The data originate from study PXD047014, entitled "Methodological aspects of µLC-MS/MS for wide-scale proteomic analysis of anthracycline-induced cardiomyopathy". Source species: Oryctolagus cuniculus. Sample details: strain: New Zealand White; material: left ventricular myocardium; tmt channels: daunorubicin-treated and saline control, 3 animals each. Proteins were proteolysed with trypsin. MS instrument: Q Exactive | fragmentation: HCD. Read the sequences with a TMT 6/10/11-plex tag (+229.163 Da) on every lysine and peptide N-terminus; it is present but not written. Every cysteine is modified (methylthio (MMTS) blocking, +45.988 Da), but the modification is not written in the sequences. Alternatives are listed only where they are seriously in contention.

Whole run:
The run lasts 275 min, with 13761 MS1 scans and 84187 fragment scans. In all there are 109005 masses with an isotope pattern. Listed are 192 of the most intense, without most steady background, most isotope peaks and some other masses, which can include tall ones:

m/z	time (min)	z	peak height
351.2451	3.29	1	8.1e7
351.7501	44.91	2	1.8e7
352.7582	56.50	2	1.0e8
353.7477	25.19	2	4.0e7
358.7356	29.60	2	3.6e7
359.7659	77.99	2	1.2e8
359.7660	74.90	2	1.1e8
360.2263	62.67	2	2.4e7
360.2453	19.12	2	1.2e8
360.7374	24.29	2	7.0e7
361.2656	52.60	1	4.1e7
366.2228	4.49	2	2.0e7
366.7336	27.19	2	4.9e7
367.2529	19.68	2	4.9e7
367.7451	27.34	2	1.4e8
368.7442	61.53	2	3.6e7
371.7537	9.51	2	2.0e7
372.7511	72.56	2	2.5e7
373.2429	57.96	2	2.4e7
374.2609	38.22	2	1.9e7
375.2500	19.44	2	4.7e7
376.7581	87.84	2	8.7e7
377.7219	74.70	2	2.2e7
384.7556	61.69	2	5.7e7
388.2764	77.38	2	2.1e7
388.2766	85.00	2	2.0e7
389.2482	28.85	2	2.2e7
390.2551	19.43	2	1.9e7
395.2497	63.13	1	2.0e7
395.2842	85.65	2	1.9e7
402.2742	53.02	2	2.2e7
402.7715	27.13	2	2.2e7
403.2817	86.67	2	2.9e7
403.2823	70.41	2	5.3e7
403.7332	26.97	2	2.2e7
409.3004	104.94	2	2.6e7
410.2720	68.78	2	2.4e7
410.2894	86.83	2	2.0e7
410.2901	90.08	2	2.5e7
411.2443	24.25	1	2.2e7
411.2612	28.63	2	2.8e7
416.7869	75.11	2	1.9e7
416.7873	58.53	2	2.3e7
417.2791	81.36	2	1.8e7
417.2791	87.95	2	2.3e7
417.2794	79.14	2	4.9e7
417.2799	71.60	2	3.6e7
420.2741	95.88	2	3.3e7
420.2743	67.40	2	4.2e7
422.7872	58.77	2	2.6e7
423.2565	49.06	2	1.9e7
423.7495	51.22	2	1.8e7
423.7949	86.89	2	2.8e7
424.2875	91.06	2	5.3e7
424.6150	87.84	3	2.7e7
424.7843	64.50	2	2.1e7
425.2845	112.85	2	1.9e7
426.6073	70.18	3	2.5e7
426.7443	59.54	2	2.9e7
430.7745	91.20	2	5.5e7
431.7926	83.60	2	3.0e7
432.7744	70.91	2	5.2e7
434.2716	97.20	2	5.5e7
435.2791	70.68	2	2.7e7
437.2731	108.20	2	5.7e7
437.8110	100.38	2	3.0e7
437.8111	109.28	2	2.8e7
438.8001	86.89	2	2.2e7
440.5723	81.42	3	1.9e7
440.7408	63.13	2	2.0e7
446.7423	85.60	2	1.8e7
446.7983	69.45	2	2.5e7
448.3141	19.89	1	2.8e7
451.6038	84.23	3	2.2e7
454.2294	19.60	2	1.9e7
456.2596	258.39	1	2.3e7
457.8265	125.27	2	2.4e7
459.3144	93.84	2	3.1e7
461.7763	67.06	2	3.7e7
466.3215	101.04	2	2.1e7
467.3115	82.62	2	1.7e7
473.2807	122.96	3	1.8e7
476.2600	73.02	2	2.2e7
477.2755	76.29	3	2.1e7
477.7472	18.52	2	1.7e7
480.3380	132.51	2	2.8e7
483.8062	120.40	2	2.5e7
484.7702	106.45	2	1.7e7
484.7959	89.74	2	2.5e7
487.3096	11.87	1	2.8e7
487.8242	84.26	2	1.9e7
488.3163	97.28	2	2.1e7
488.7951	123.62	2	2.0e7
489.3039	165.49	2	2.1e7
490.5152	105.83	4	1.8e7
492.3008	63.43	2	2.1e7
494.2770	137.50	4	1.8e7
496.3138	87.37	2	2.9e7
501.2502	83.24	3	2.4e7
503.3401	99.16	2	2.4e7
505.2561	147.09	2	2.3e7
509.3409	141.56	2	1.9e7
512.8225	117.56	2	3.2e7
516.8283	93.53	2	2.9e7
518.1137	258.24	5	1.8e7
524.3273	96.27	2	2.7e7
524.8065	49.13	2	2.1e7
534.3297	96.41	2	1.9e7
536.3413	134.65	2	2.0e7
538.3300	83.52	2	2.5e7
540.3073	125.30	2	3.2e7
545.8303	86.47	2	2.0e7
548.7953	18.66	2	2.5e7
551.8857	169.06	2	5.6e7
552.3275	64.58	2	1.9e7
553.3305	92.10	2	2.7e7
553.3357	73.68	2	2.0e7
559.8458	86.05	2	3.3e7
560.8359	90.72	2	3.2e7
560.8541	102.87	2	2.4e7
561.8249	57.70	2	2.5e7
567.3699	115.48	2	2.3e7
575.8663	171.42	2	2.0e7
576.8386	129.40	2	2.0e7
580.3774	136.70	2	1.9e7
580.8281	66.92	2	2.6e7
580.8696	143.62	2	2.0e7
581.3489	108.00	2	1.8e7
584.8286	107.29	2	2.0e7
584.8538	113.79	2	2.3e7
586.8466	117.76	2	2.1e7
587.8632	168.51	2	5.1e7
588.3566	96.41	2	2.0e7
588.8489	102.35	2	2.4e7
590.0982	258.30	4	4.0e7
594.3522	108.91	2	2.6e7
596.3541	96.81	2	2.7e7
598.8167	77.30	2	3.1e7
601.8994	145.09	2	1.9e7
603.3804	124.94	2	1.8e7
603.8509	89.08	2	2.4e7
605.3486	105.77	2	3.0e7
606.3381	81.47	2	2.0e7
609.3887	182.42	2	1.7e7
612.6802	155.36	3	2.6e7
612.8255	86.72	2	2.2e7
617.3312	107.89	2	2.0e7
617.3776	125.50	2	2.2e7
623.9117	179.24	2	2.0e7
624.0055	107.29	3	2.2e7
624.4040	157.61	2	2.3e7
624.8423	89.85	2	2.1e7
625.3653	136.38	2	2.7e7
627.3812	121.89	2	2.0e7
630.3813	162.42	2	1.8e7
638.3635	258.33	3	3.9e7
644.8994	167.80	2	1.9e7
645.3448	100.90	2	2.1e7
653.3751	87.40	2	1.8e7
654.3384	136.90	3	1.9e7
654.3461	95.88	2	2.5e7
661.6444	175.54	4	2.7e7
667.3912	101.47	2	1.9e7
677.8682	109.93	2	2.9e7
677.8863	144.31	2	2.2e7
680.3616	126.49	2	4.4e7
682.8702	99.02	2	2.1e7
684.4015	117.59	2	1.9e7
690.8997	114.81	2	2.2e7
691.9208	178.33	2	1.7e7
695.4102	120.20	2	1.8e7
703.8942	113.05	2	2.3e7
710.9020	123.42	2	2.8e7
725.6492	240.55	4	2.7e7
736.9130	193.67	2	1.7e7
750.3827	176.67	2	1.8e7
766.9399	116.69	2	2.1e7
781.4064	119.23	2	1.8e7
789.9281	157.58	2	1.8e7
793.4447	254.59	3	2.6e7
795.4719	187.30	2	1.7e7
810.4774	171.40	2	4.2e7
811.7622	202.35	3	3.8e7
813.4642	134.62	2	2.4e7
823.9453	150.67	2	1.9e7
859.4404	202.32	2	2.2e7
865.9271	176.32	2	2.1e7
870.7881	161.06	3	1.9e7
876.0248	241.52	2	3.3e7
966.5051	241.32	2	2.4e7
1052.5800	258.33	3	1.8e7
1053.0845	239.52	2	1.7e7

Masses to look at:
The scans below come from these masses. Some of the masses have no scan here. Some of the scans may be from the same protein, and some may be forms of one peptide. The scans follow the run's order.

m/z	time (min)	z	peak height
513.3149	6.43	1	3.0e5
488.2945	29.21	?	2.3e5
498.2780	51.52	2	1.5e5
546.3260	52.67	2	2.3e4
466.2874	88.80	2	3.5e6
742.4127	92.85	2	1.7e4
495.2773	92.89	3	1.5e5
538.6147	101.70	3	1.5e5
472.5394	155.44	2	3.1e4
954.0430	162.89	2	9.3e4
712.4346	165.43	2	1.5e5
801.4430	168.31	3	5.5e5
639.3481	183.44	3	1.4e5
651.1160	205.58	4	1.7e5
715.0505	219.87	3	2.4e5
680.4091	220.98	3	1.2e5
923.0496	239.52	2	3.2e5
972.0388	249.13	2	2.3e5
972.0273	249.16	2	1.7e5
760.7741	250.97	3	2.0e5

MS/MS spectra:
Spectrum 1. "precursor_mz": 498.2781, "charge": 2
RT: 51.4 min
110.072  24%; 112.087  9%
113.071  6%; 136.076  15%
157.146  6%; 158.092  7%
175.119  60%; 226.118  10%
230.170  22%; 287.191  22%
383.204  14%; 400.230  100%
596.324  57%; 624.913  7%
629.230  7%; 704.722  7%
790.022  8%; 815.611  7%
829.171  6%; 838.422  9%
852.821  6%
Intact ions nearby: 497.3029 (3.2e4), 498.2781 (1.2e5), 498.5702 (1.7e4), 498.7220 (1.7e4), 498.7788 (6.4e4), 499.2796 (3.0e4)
Assigned peaks: 175.119: y1 +R | 400.230: y3 +PQ | 287.191: b1 +G | 596.324: b4 +PPD | 158.092: y1-NH3 | 383.204: y3-NH3 | 226.118: int(PQ) | 112.087: imm. R-NH3 | 230.170: intact tag
Potential peptides: {"GPPDPQR": "unlikely"}
Protein: Myomesin-3 (MYOM3, G1SRL1), if the peptide is right

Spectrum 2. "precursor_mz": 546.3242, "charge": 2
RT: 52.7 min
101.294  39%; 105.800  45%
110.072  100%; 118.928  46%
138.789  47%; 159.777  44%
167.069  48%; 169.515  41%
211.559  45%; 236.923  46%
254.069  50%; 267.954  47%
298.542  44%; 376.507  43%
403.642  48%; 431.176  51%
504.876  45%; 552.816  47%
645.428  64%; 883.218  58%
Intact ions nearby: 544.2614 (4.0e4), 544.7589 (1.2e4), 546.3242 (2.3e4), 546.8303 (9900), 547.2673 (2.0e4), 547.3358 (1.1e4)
Assigned peaks: -
Potential peptides: unidentified

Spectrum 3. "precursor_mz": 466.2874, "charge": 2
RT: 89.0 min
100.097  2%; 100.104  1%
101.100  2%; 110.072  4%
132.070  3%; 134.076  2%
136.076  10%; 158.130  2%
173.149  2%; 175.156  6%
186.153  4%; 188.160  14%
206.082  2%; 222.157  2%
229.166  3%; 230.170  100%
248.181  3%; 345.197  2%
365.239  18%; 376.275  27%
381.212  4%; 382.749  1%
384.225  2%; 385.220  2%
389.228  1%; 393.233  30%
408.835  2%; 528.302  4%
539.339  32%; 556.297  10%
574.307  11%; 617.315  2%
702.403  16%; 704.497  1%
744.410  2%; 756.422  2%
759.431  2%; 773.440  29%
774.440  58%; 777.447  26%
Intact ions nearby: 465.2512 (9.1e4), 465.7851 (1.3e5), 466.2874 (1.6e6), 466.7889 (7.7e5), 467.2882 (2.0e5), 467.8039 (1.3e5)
Assigned peaks: -
Potential peptides: no reliable match

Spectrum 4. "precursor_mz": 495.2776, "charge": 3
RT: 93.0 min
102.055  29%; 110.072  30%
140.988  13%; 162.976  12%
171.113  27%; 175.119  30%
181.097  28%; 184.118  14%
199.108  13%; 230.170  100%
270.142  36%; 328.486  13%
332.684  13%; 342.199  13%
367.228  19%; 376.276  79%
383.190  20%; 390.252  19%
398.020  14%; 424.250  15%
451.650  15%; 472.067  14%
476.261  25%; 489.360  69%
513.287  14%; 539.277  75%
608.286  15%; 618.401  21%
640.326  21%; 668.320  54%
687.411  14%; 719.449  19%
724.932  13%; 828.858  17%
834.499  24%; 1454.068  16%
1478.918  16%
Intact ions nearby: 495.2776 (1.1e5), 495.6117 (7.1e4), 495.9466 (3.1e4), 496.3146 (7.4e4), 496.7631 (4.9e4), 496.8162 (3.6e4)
Assigned peaks: 376.276: y1 +K | 489.360: y2 +L | 618.401: y3 +E | 719.449: y4 +T | 367.228: b1 +H | 184.118: b1++ | 424.250: b2 +G | 539.277: b3 +D | 270.142: b3++ | 668.320: b4 +E | 383.190: b5++ +P | 640.326: a4 | 171.113: int(PT-CO) | 181.097: int(PT-H2O) | 199.108: int(PT) | 102.055: imm. E | 110.072: imm. H | 230.170: intact tag
Potential peptides: {"HGDEPTELK": "confident"}
Protein: Myomesin-3 (MYOM3, G1SRL1)

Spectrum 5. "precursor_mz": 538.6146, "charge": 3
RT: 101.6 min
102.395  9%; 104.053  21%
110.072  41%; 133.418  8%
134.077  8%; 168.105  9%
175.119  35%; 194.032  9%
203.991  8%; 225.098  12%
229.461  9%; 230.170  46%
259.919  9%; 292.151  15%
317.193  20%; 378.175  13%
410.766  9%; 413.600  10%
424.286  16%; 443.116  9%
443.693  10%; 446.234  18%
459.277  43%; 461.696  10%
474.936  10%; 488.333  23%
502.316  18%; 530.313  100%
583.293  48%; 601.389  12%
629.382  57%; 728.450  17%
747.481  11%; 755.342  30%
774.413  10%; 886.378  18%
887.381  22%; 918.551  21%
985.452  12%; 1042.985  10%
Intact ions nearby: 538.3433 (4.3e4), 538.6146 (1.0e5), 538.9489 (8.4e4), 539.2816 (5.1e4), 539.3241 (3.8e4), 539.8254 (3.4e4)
Assigned peaks: 175.119: y1 +R | 317.193: y3 +AA | 446.234: y4 +E | 583.293: y5 +H | 292.151: y5++ | 755.342: y7 +GD | 378.175: y7++ | 886.378: y8 +M | 443.693: y8++ | 985.452: y9 +V | 459.277: b3 +ASA | 530.313: b4 +A | 629.382: b5 +V | 728.450: b6 +V | 502.316: a4 | 601.389: a5 | 104.053: imm. M | 110.072: imm. H | 230.170: intact tag
Potential peptides: {"ASAAVVMGDHEAAR": "confident"}
Protein: Myomesin-3 (MYOM3, G1SRL1)

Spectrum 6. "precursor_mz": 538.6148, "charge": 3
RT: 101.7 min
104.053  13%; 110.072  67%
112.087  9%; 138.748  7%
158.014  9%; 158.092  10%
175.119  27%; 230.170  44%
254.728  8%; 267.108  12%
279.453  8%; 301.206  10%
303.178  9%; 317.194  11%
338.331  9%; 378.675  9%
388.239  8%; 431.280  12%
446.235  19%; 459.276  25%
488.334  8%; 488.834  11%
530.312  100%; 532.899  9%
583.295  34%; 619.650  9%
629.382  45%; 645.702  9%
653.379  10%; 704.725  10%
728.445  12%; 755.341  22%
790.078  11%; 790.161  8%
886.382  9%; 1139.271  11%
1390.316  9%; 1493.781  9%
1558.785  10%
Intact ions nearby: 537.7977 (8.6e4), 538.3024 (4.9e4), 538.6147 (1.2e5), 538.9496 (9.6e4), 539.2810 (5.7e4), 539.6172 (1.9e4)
The same precursor as scan 5 and at about the same time. Recurring here: that scan's b5, b6, y1, y3, y4, y5, y7 and y8.
Assigned peaks: 175.119: y1 +R | 317.194: y3 +AA | 446.235: y4 +E | 583.295: y5 +H | 755.341: y7 +GD | 886.382: y8 +M | 301.206: b1 +A | 388.239: b2 +S | 459.276: b3 +A | 530.312: b4 +A | 629.382: b5 +V | 728.445: b6 +V | 158.092: y1-NH3 | 431.280: a3 | 267.108: int(HE) | 104.053: imm. M | 110.072: imm. H | 112.087: imm. R-NH3 | 230.170: intact tag
Potential peptides: {"ASAAVVMGDHEAAR": "confident"}
Protein: Myomesin-3 (MYOM3, G1SRL1)

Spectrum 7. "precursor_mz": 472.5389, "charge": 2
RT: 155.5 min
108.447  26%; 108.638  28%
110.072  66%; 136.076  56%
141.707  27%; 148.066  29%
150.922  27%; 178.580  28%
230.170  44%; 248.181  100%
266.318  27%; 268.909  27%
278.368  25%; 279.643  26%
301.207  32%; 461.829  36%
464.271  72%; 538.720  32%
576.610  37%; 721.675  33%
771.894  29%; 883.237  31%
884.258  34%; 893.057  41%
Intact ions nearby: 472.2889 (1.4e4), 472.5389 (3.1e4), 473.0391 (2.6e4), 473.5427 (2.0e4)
Assigned peaks: -
Potential peptides: unassigned

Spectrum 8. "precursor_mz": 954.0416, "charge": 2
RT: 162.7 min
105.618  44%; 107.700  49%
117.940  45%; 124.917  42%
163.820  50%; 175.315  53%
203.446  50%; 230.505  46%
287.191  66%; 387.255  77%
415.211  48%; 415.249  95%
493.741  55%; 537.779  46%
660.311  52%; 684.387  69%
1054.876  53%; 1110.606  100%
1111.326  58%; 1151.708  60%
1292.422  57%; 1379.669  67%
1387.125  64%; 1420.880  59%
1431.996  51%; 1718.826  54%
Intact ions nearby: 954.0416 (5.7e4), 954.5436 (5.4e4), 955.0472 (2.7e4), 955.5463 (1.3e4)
Assigned peaks: 1110.606: y10 | 287.191: b1 +G | 415.249: b2 +Q | 684.387: b5 +PAT | 387.255: a2
Potential peptides: {"GQPATLPPPAQVQAFR": "probable"}
Protein: Myomesin-3 (MYOM3, G1SRL1)

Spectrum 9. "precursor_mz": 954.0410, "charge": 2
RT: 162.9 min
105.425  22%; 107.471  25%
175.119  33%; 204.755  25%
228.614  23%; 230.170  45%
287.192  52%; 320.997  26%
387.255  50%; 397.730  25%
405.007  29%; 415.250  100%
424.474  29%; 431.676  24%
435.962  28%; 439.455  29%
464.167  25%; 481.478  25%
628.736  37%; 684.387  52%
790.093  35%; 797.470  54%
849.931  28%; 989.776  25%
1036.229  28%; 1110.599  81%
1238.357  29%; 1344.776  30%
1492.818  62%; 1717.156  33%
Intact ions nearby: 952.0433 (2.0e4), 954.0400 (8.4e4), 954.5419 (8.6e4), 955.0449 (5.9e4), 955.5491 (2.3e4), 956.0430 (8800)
The same precursor as scan 8 and at about the same time. Recurring here: scan 8's b1, b2, b5 and y10.
Assigned peaks: 175.119: y1 +R | 1110.599: y10 | 1492.818: y14 | 287.192: b1 +G | 415.250: b2 +Q | 684.387: b5 +PAT | 797.470: b6 +L | 387.255: a2 | 230.170: intact tag
Potential peptides: {"GQPATLPPPAQVQAFR": "probable"}
Protein: Myomesin-3 (MYOM3, G1SRL1)

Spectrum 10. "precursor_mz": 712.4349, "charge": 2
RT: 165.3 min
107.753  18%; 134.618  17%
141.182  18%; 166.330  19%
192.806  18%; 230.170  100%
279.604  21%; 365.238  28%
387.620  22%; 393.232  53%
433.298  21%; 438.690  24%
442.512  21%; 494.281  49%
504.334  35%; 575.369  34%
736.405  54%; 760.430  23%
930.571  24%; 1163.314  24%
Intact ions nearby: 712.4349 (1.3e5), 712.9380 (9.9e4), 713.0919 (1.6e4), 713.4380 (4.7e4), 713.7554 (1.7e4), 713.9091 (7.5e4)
Assigned peaks: 433.298: y2 +GK | 504.334: y3 +A | 575.369: y4 +A | 930.571: y7 +LEI | 393.232: b1 +Y | 494.281: b2 +T | 736.405: b4 +LE | 365.238: a1 | 230.170: intact tag
Potential peptides: {"YTLEIAAGK": "confident"}
Protein: Myomesin-3 (MYOM3, G1SRL1)

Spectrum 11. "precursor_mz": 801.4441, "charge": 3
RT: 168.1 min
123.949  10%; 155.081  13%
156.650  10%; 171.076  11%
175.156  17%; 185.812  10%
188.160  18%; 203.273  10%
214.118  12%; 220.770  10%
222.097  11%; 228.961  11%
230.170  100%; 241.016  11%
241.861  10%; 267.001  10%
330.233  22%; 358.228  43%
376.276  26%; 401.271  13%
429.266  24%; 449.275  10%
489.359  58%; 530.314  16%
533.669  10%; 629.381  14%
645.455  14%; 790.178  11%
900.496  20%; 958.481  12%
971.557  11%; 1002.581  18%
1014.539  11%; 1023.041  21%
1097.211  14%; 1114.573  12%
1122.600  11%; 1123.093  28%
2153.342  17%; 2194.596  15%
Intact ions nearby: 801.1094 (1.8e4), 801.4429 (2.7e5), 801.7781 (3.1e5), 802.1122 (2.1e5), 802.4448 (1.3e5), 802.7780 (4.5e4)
Assigned peaks: 376.276: y1 +K | 489.359: y2 +L | 1002.581: y7 | 1023.041: y17++ | 358.228: b1 +Q | 429.266: b2 +A | 530.314: b3 +T | 629.381: b4 +V | 900.496: b7 +GDV | 1014.539: b8 +N | 330.233: a1 | 401.271: a2 | 230.170: intact tag
Potential peptides: {"QATVGDVNTERPGMLDLK": "confident"}
Protein: Acyl-CoA-binding protein (DBI, Q8WN94)

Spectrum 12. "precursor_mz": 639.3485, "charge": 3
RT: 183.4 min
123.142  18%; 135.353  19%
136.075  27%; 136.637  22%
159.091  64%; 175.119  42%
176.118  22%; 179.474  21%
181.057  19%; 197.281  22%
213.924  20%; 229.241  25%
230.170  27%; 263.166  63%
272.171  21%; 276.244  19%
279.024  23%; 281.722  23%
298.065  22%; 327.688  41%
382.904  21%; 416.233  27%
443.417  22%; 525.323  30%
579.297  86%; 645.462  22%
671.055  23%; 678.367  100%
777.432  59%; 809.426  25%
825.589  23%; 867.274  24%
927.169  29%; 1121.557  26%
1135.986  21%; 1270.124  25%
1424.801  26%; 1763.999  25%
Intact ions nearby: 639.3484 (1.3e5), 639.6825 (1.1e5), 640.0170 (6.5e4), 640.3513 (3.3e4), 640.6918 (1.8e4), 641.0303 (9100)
Assigned peaks: 175.119: y1 +R | 272.171: y2 +P | 525.323: y4 +PR | 263.166: y4++ | 327.688: y5++ +E | 416.233: b2 +DA | 579.297: b3 +Y | 678.367: b4 +V | 777.432: b5 +V | 136.075: imm. Y | 159.091: imm. W | 230.170: intact tag
Potential peptides: {"DAYVVLAWDEPRPR": "confident"}
Protein: Myomesin-3 (MYOM3, G1SRL1)

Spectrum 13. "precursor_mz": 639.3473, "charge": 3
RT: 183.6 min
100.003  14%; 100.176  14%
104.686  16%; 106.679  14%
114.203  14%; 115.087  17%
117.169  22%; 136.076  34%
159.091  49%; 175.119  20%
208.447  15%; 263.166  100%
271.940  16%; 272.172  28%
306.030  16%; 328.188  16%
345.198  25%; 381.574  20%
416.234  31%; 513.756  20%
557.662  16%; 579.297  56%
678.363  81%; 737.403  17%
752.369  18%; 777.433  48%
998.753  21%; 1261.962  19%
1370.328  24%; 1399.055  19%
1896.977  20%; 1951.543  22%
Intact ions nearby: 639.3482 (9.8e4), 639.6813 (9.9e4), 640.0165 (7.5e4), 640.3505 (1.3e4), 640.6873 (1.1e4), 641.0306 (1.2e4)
The same precursor as scan 12 and at about the same time. The peaks in common include that scan's b2, b3, b4, b5, y1, y2 and y4++.
Assigned peaks: 175.119: y1 +R | 272.172: y2 +P | 263.166: y4++ +PR | 513.756: y8++ | 345.198: b1 +D | 416.234: b2 +A | 579.297: b3 +Y | 678.363: b4 +V | 777.433: b5 +V | 752.369: y6-NH3 | 136.076: imm. Y | 159.091: imm. W
Potential peptides: {"DAYVVLAWDEPRPR": "confident"}
Protein: Myomesin-3 (MYOM3, G1SRL1)

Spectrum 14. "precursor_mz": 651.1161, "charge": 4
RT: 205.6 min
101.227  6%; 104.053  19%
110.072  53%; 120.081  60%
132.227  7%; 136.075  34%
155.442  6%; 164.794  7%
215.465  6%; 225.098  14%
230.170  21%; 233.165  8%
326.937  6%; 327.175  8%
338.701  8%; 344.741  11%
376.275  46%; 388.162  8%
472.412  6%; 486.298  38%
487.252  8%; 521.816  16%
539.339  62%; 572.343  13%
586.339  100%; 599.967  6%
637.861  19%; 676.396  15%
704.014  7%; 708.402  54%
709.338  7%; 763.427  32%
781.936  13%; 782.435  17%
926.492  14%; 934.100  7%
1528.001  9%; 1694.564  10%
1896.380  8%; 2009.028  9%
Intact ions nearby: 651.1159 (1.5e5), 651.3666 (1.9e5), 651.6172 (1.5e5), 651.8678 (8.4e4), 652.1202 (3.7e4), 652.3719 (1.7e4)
Assigned peaks: 376.275: y1 +K | 539.339: y2 +Y | 676.396: y3 +H | 338.701: y3++ | 763.427: y4 +S | 926.492: y5 +Y | 344.741: b2++ +TK | 486.298: b5++ +PAD | 521.816: b6++ +A | 586.339: b7++ +E | 708.402: b9++ +ML | 781.936: b10++ +F | 225.098: int(SH) | 388.162: int(YSH) | 104.053: imm. M | 110.072: imm. H | 120.081: imm. F | 136.075: imm. Y | 230.170: intact tag | 782.435: b10++ iso1
Potential peptides: {"TKPADAEMLFIYSHYK": "confident"}
Protein: Acyl-CoA-binding protein (DBI, Q8WN94)

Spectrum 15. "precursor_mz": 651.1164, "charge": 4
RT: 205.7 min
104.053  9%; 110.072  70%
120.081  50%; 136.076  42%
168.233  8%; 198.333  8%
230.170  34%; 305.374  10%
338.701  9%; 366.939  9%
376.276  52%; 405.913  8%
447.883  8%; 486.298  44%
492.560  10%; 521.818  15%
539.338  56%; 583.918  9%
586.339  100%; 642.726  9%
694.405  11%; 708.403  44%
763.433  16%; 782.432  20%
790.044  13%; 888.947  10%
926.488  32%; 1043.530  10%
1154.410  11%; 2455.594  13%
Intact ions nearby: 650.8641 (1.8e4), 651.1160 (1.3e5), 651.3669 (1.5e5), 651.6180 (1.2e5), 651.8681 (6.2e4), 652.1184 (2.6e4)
Same precursor as scan 14 and at about the same time. Shared peaks include that scan's b6++, b7++, b9++, y1, y2, y3++, y4 and y5.
Assigned peaks: 376.276: y1 +K | 539.338: y2 +Y | 338.701: y3++ +H | 763.433: y4 +S | 926.488: y5 +Y | 486.298: b5++ | 521.818: b6++ +A | 586.339: b7++ +E | 708.403: b9++ +ML | 104.053: imm. M | 110.072: imm. H | 120.081: imm. F | 136.076: imm. Y | 230.170: intact tag
Potential peptides: {"TKPADAEMLFIYSHYK": "confident"}
Protein: Acyl-CoA-binding protein (DBI, Q8WN94)

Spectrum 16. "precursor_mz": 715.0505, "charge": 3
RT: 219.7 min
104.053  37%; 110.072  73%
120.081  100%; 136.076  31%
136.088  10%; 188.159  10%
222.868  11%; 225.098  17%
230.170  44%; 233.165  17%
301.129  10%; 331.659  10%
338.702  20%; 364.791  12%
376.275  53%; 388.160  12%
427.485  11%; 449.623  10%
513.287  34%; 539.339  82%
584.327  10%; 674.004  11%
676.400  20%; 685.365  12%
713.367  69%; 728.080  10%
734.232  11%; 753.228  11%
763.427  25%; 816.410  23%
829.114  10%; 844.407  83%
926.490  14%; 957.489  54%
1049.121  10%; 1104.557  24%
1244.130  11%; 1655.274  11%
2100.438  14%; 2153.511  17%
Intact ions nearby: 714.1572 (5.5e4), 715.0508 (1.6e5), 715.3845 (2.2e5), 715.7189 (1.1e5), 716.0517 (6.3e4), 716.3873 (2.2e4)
Compared with scan 14, this peptide measures about 458.31 Da lighter. Recurring here: scan 14's y1, y2, y3, y3++, y4 and y5.
Assigned peaks: 376.275: y1 +K | 539.339: y2 +Y | 676.400: y3 +H | 338.702: y3++ | 763.427: y4 +S | 926.490: y5 +Y | 513.287: b3 +PAD | 584.327: b4 +A | 713.367: b5 +E | 844.407: b6 +M | 957.489: b7 +L | 1104.557: b8 +F | 816.410: a6 | 225.098: int(SH) | 301.129: int(HY) | 388.160: int(YSH) | 104.053: imm. M | 110.072: imm. H | 120.081: imm. F | 136.076: imm. Y | 230.170: intact tag
Potential peptides: {"PADAEMLFIYSHYK": "confident"}
Protein: Acyl-CoA-binding protein (DBI, Q8WN94)

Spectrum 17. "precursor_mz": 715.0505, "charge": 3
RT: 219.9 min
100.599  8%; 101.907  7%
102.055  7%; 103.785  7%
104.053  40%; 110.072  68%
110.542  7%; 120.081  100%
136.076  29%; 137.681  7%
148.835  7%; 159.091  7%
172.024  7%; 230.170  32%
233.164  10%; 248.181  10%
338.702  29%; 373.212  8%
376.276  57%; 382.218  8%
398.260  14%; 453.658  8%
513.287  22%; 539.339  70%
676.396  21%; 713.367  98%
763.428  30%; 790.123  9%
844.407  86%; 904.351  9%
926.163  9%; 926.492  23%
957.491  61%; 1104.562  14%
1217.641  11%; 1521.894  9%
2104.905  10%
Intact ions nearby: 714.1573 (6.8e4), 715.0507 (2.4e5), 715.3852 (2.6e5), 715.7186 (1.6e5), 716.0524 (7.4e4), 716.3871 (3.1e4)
The same precursor as scan 16 and at about the same time. Recurring here: scan 16's b7, b8, y1, y2, y3, y3++, y4 and y5.
Assigned peaks: 376.276: y1 +K | 539.339: y2 +Y | 676.396: y3 +H | 338.702: y3++ | 763.428: y4 +S | 382.218: y4++ | 926.492: y5 +Y | 398.260: b2 +PA | 513.287: b3 +D | 713.367: b5 +AE | 844.407: b6 +M | 957.491: b7 +L | 1104.562: b8 +F | 1217.641: b9 +I | 373.212: y4-H2O++ | 102.055: imm. E | 104.053: imm. M | 110.072: imm. H | 120.081: imm. F | 136.076: imm. Y | 230.170: intact tag
Potential peptides: {"PADAEMLFIYSHYK": "confident"}
Protein: Acyl-CoA-binding protein (DBI, Q8WN94)

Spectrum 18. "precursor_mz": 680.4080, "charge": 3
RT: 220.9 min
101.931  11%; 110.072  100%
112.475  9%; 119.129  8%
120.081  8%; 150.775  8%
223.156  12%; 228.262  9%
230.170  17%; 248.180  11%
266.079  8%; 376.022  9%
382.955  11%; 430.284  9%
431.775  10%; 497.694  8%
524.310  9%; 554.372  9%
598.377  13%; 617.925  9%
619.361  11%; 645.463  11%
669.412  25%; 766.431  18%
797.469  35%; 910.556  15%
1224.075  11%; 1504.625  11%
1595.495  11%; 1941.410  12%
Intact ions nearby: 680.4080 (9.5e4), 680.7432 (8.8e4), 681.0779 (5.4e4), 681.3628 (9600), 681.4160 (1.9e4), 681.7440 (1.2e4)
Assigned peaks: 619.361: y3 +NEK | 766.431: y4 +F | 430.284: b2 +LS | 598.377: b4 +PA | 669.412: b5 +A | 797.469: b6 +Q | 910.556: b7 +L | 524.310: b8++ +H | 110.072: imm. H | 120.081: imm. F | 230.170: intact tag
Potential peptides: {"LSPAAQLHLIFNEK": "confident"}
Protein: Myomesin-3 (MYOM3, G1SRL1)

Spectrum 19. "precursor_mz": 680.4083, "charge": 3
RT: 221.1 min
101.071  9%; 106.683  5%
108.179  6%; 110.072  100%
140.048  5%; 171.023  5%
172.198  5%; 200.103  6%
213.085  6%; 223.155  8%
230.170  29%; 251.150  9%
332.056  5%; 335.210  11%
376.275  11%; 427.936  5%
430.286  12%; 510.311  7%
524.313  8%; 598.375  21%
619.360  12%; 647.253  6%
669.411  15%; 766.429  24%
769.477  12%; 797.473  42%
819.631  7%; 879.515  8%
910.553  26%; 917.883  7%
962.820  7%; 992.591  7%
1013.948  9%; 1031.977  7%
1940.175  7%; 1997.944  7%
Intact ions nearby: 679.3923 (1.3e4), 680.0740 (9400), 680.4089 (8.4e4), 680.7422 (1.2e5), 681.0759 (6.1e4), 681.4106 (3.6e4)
The same precursor as scan 18 and at about the same time. The peaks in common include scan 18's b2, b4, b5, b6, b7, b8++, y3 and y4.
Assigned peaks: 376.275: y1 +K | 619.360: y3 +NE | 766.429: y4 +F | 879.515: y5 +I | 992.591: y6 +L | 430.286: b2 +LS | 598.375: b4 +PA | 669.411: b5 +A | 797.473: b6 +Q | 910.553: b7 +L | 524.313: b8++ +H | 769.477: a6 | 200.103: int(AQ) | 223.155: int(LH-CO) | 251.150: int(LH) | 101.071: imm. Q | 110.072: imm. H | 230.170: intact tag
Potential peptides: {"LSPAAQLHLIFNEK": "confident"}
Protein: Myomesin-3 (MYOM3, G1SRL1)

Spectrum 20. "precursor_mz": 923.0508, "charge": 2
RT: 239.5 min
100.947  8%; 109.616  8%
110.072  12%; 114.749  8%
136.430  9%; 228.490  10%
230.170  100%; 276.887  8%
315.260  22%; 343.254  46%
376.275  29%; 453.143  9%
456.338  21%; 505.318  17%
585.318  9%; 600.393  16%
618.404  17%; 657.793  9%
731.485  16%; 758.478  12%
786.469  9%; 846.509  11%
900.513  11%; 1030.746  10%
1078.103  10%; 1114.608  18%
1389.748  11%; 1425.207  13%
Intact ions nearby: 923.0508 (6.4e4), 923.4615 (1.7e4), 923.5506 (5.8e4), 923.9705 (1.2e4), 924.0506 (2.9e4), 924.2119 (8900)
Assigned peaks: 376.275: y1 +K | 505.318: y2 +E | 618.404: y3 +L | 731.485: y4 +I | 846.509: y5 +D | 1389.748: y10 | 343.254: b1 +L | 456.338: b2 +I | 600.393: b4 +SG | 786.469: b5 +W | 900.513: b6 +N | 1114.608: b8 +VD | 315.260: a1 | 758.478: a5 | 230.170: intact tag
Potential peptides: {"LISGWNVDILEK": "confident"}
Protein: Myomesin-3 (MYOM3, G1SRL1)

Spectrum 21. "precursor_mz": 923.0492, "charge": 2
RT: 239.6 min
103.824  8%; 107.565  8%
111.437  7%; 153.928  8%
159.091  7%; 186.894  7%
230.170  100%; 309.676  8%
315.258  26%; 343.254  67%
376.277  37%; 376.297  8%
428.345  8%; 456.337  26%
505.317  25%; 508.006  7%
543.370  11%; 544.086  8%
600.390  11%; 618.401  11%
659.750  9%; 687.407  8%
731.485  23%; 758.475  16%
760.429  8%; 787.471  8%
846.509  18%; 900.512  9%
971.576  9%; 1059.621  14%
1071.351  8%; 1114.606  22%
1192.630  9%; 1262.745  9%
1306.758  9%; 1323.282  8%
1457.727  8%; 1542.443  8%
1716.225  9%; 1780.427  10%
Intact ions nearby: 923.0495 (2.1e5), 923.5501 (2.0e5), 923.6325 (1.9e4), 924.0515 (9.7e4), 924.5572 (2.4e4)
Same precursor as scan 20 and at about the same time. Recurring here: scan 20's b4, b6, b8, y1, y2, y3, y4 and y5.
Assigned peaks: 376.277: y1 +K | 505.317: y2 +E | 618.401: y3 +L | 731.485: y4 +I | 846.509: y5 +D | 1059.621: y7 +NV | 343.254: b1 +L | 456.337: b2 +I | 543.370: b3 +S | 600.390: b4 +G | 900.512: b6 +WN | 1114.606: b8 +VD | 315.258: a1 | 428.345: a2 | 159.091: imm. W | 230.170: intact tag
Potential peptides: {"LISGWNVDILEK": "confident"}
Protein: Myomesin-3 (MYOM3, G1SRL1)

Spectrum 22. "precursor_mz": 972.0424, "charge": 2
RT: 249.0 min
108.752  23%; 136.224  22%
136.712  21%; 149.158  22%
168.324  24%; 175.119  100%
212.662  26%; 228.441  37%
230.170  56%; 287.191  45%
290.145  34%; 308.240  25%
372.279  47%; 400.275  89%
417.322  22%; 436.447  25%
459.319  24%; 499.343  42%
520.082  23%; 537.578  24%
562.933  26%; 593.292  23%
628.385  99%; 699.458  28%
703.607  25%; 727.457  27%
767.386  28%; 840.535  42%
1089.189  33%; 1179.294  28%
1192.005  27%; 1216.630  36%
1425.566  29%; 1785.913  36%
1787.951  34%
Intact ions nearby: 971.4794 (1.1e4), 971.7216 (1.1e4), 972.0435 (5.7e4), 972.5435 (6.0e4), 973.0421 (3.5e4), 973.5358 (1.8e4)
Assigned peaks: 175.119: y1 +R | 290.145: y2 +D | 287.191: b1 +G | 400.275: b2 +L | 499.343: b3 +V | 628.385: b4 +E | 727.457: b5 +V | 840.535: b6 +I | 372.279: a2 | 699.458: a5 | 230.170: intact tag
Potential peptides: {"GLVEVIIQNLSEEDR": "confident"}
Protein: Myomesin-3 (MYOM3, G1SRL1)

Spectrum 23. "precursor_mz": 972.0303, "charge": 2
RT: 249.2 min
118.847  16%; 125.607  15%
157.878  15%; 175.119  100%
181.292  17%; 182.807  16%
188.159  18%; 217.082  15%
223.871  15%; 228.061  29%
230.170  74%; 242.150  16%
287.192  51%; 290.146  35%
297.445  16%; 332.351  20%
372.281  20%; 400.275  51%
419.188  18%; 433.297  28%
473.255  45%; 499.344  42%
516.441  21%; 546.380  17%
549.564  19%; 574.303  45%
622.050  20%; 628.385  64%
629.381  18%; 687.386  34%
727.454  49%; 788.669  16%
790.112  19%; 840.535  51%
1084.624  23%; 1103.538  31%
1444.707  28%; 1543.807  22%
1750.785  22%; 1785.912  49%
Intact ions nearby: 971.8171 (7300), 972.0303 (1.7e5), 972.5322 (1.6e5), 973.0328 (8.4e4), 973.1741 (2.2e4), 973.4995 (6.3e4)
Same precursor as scan 22 and at about the same time. Recurring here: scan 22's b1, b2, b3, b4, b5, b6, y1 and y2.
Assigned peaks: 175.119: y1 +R | 290.146: y2 +D | 419.188: y3 +E | 1103.538: y9 | 1543.807: y13 | 287.192: b1 +G | 400.275: b2 +L | 499.344: b3 +V | 628.385: b4 +E | 727.454: b5 +V | 840.535: b6 +I | 372.281: a2 | 217.082: int(SE) | 242.150: int(IQ) | 230.170: intact tag
Potential peptides: {"GLVEVIIQNLSEEDR": "probable"}
Protein: Myomesin-3 (MYOM3, G1SRL1)

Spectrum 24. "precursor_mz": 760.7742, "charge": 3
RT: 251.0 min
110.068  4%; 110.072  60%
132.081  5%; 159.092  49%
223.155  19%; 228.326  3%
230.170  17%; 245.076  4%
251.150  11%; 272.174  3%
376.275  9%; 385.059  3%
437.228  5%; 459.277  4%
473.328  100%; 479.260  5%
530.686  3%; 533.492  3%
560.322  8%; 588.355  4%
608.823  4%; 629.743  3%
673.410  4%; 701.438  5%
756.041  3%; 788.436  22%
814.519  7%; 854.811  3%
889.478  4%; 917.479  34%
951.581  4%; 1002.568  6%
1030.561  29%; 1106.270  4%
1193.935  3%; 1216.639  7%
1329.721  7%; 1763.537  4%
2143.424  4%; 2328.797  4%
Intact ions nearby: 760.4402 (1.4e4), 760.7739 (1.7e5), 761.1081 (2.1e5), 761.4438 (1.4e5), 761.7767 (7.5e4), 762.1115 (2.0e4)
Assigned peaks: 376.275: y1 +K | 473.328: y2 +P | 588.355: y3 +D | 701.438: y4 +L | 814.519: y5 +I | 951.581: y6 +H | 459.277: b3 +AGT | 560.322: b4 +T | 673.410: b5 +L | 788.436: b6 +D | 917.479: b7 +E | 1030.561: b8 +I | 1216.639: b9 +W | 1329.721: b10 +L | 889.478: a7 | 1002.568: a8 | 223.155: int(LH-CO) | 245.076: int(DE) | 251.150: int(LH) | 437.228: int(WLH) | 479.260: int(HILD) | 110.072: imm. H | 159.092: imm. W | 230.170: intact tag
Potential peptides: {"AGTTLDEIWLHILDPK": "confident"}
Protein: Myomesin-3 (MYOM3, G1SRL1)

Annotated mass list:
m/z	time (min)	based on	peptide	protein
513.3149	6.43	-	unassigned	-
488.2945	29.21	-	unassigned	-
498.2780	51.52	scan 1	GPPDPQR (only a guess)	MYOM3, if the peptide is right
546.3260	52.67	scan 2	unassigned	-
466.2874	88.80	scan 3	unassigned	-
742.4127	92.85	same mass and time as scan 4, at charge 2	HGDEPTELK	MYOM3
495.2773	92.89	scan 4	HGDEPTELK	MYOM3
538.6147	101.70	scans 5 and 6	ASAAVVMGDHEAAR	MYOM3
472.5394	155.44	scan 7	unassigned	-
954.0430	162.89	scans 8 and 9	GQPATLPPPAQVQAFR	MYOM3
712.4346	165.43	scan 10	YTLEIAAGK	MYOM3
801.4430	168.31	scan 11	QATVGDVNTERPGMLDLK	DBI
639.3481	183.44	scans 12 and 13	DAYVVLAWDEPRPR	MYOM3
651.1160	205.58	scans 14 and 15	TKPADAEMLFIYSHYK	DBI
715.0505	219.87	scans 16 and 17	PADAEMLFIYSHYK	DBI
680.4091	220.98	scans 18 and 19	LSPAAQLHLIFNEK	MYOM3
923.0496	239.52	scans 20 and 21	LISGWNVDILEK	MYOM3
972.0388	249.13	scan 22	GLVEVIIQNLSEEDR	MYOM3
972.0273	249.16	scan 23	GLVEVIIQNLSEEDR	MYOM3
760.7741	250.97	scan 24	AGTTLDEIWLHILDPK	MYOM3

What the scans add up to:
- Scans 4, 5, 6, 8, 9, 10, 12, 13, 18, 19, 20, 21, 22, 23 and 24: 9 peptides of Myomesin-3 (MYOM3, G1SRL1). These scans cover residues 462-475, 515-528, 598-613, 995-1006, 1018-1031, 1048-1062, 1256-1271, 1278-1286 and 1414-1422 of its 1424 residues. Scan 1 may belong here too.
- Scans 11, 14, 15, 16 and 17: 3 peptides of Acyl-CoA-binding protein (DBI, Q8WN94). These scans cover residues 18-51 of its 87 residues.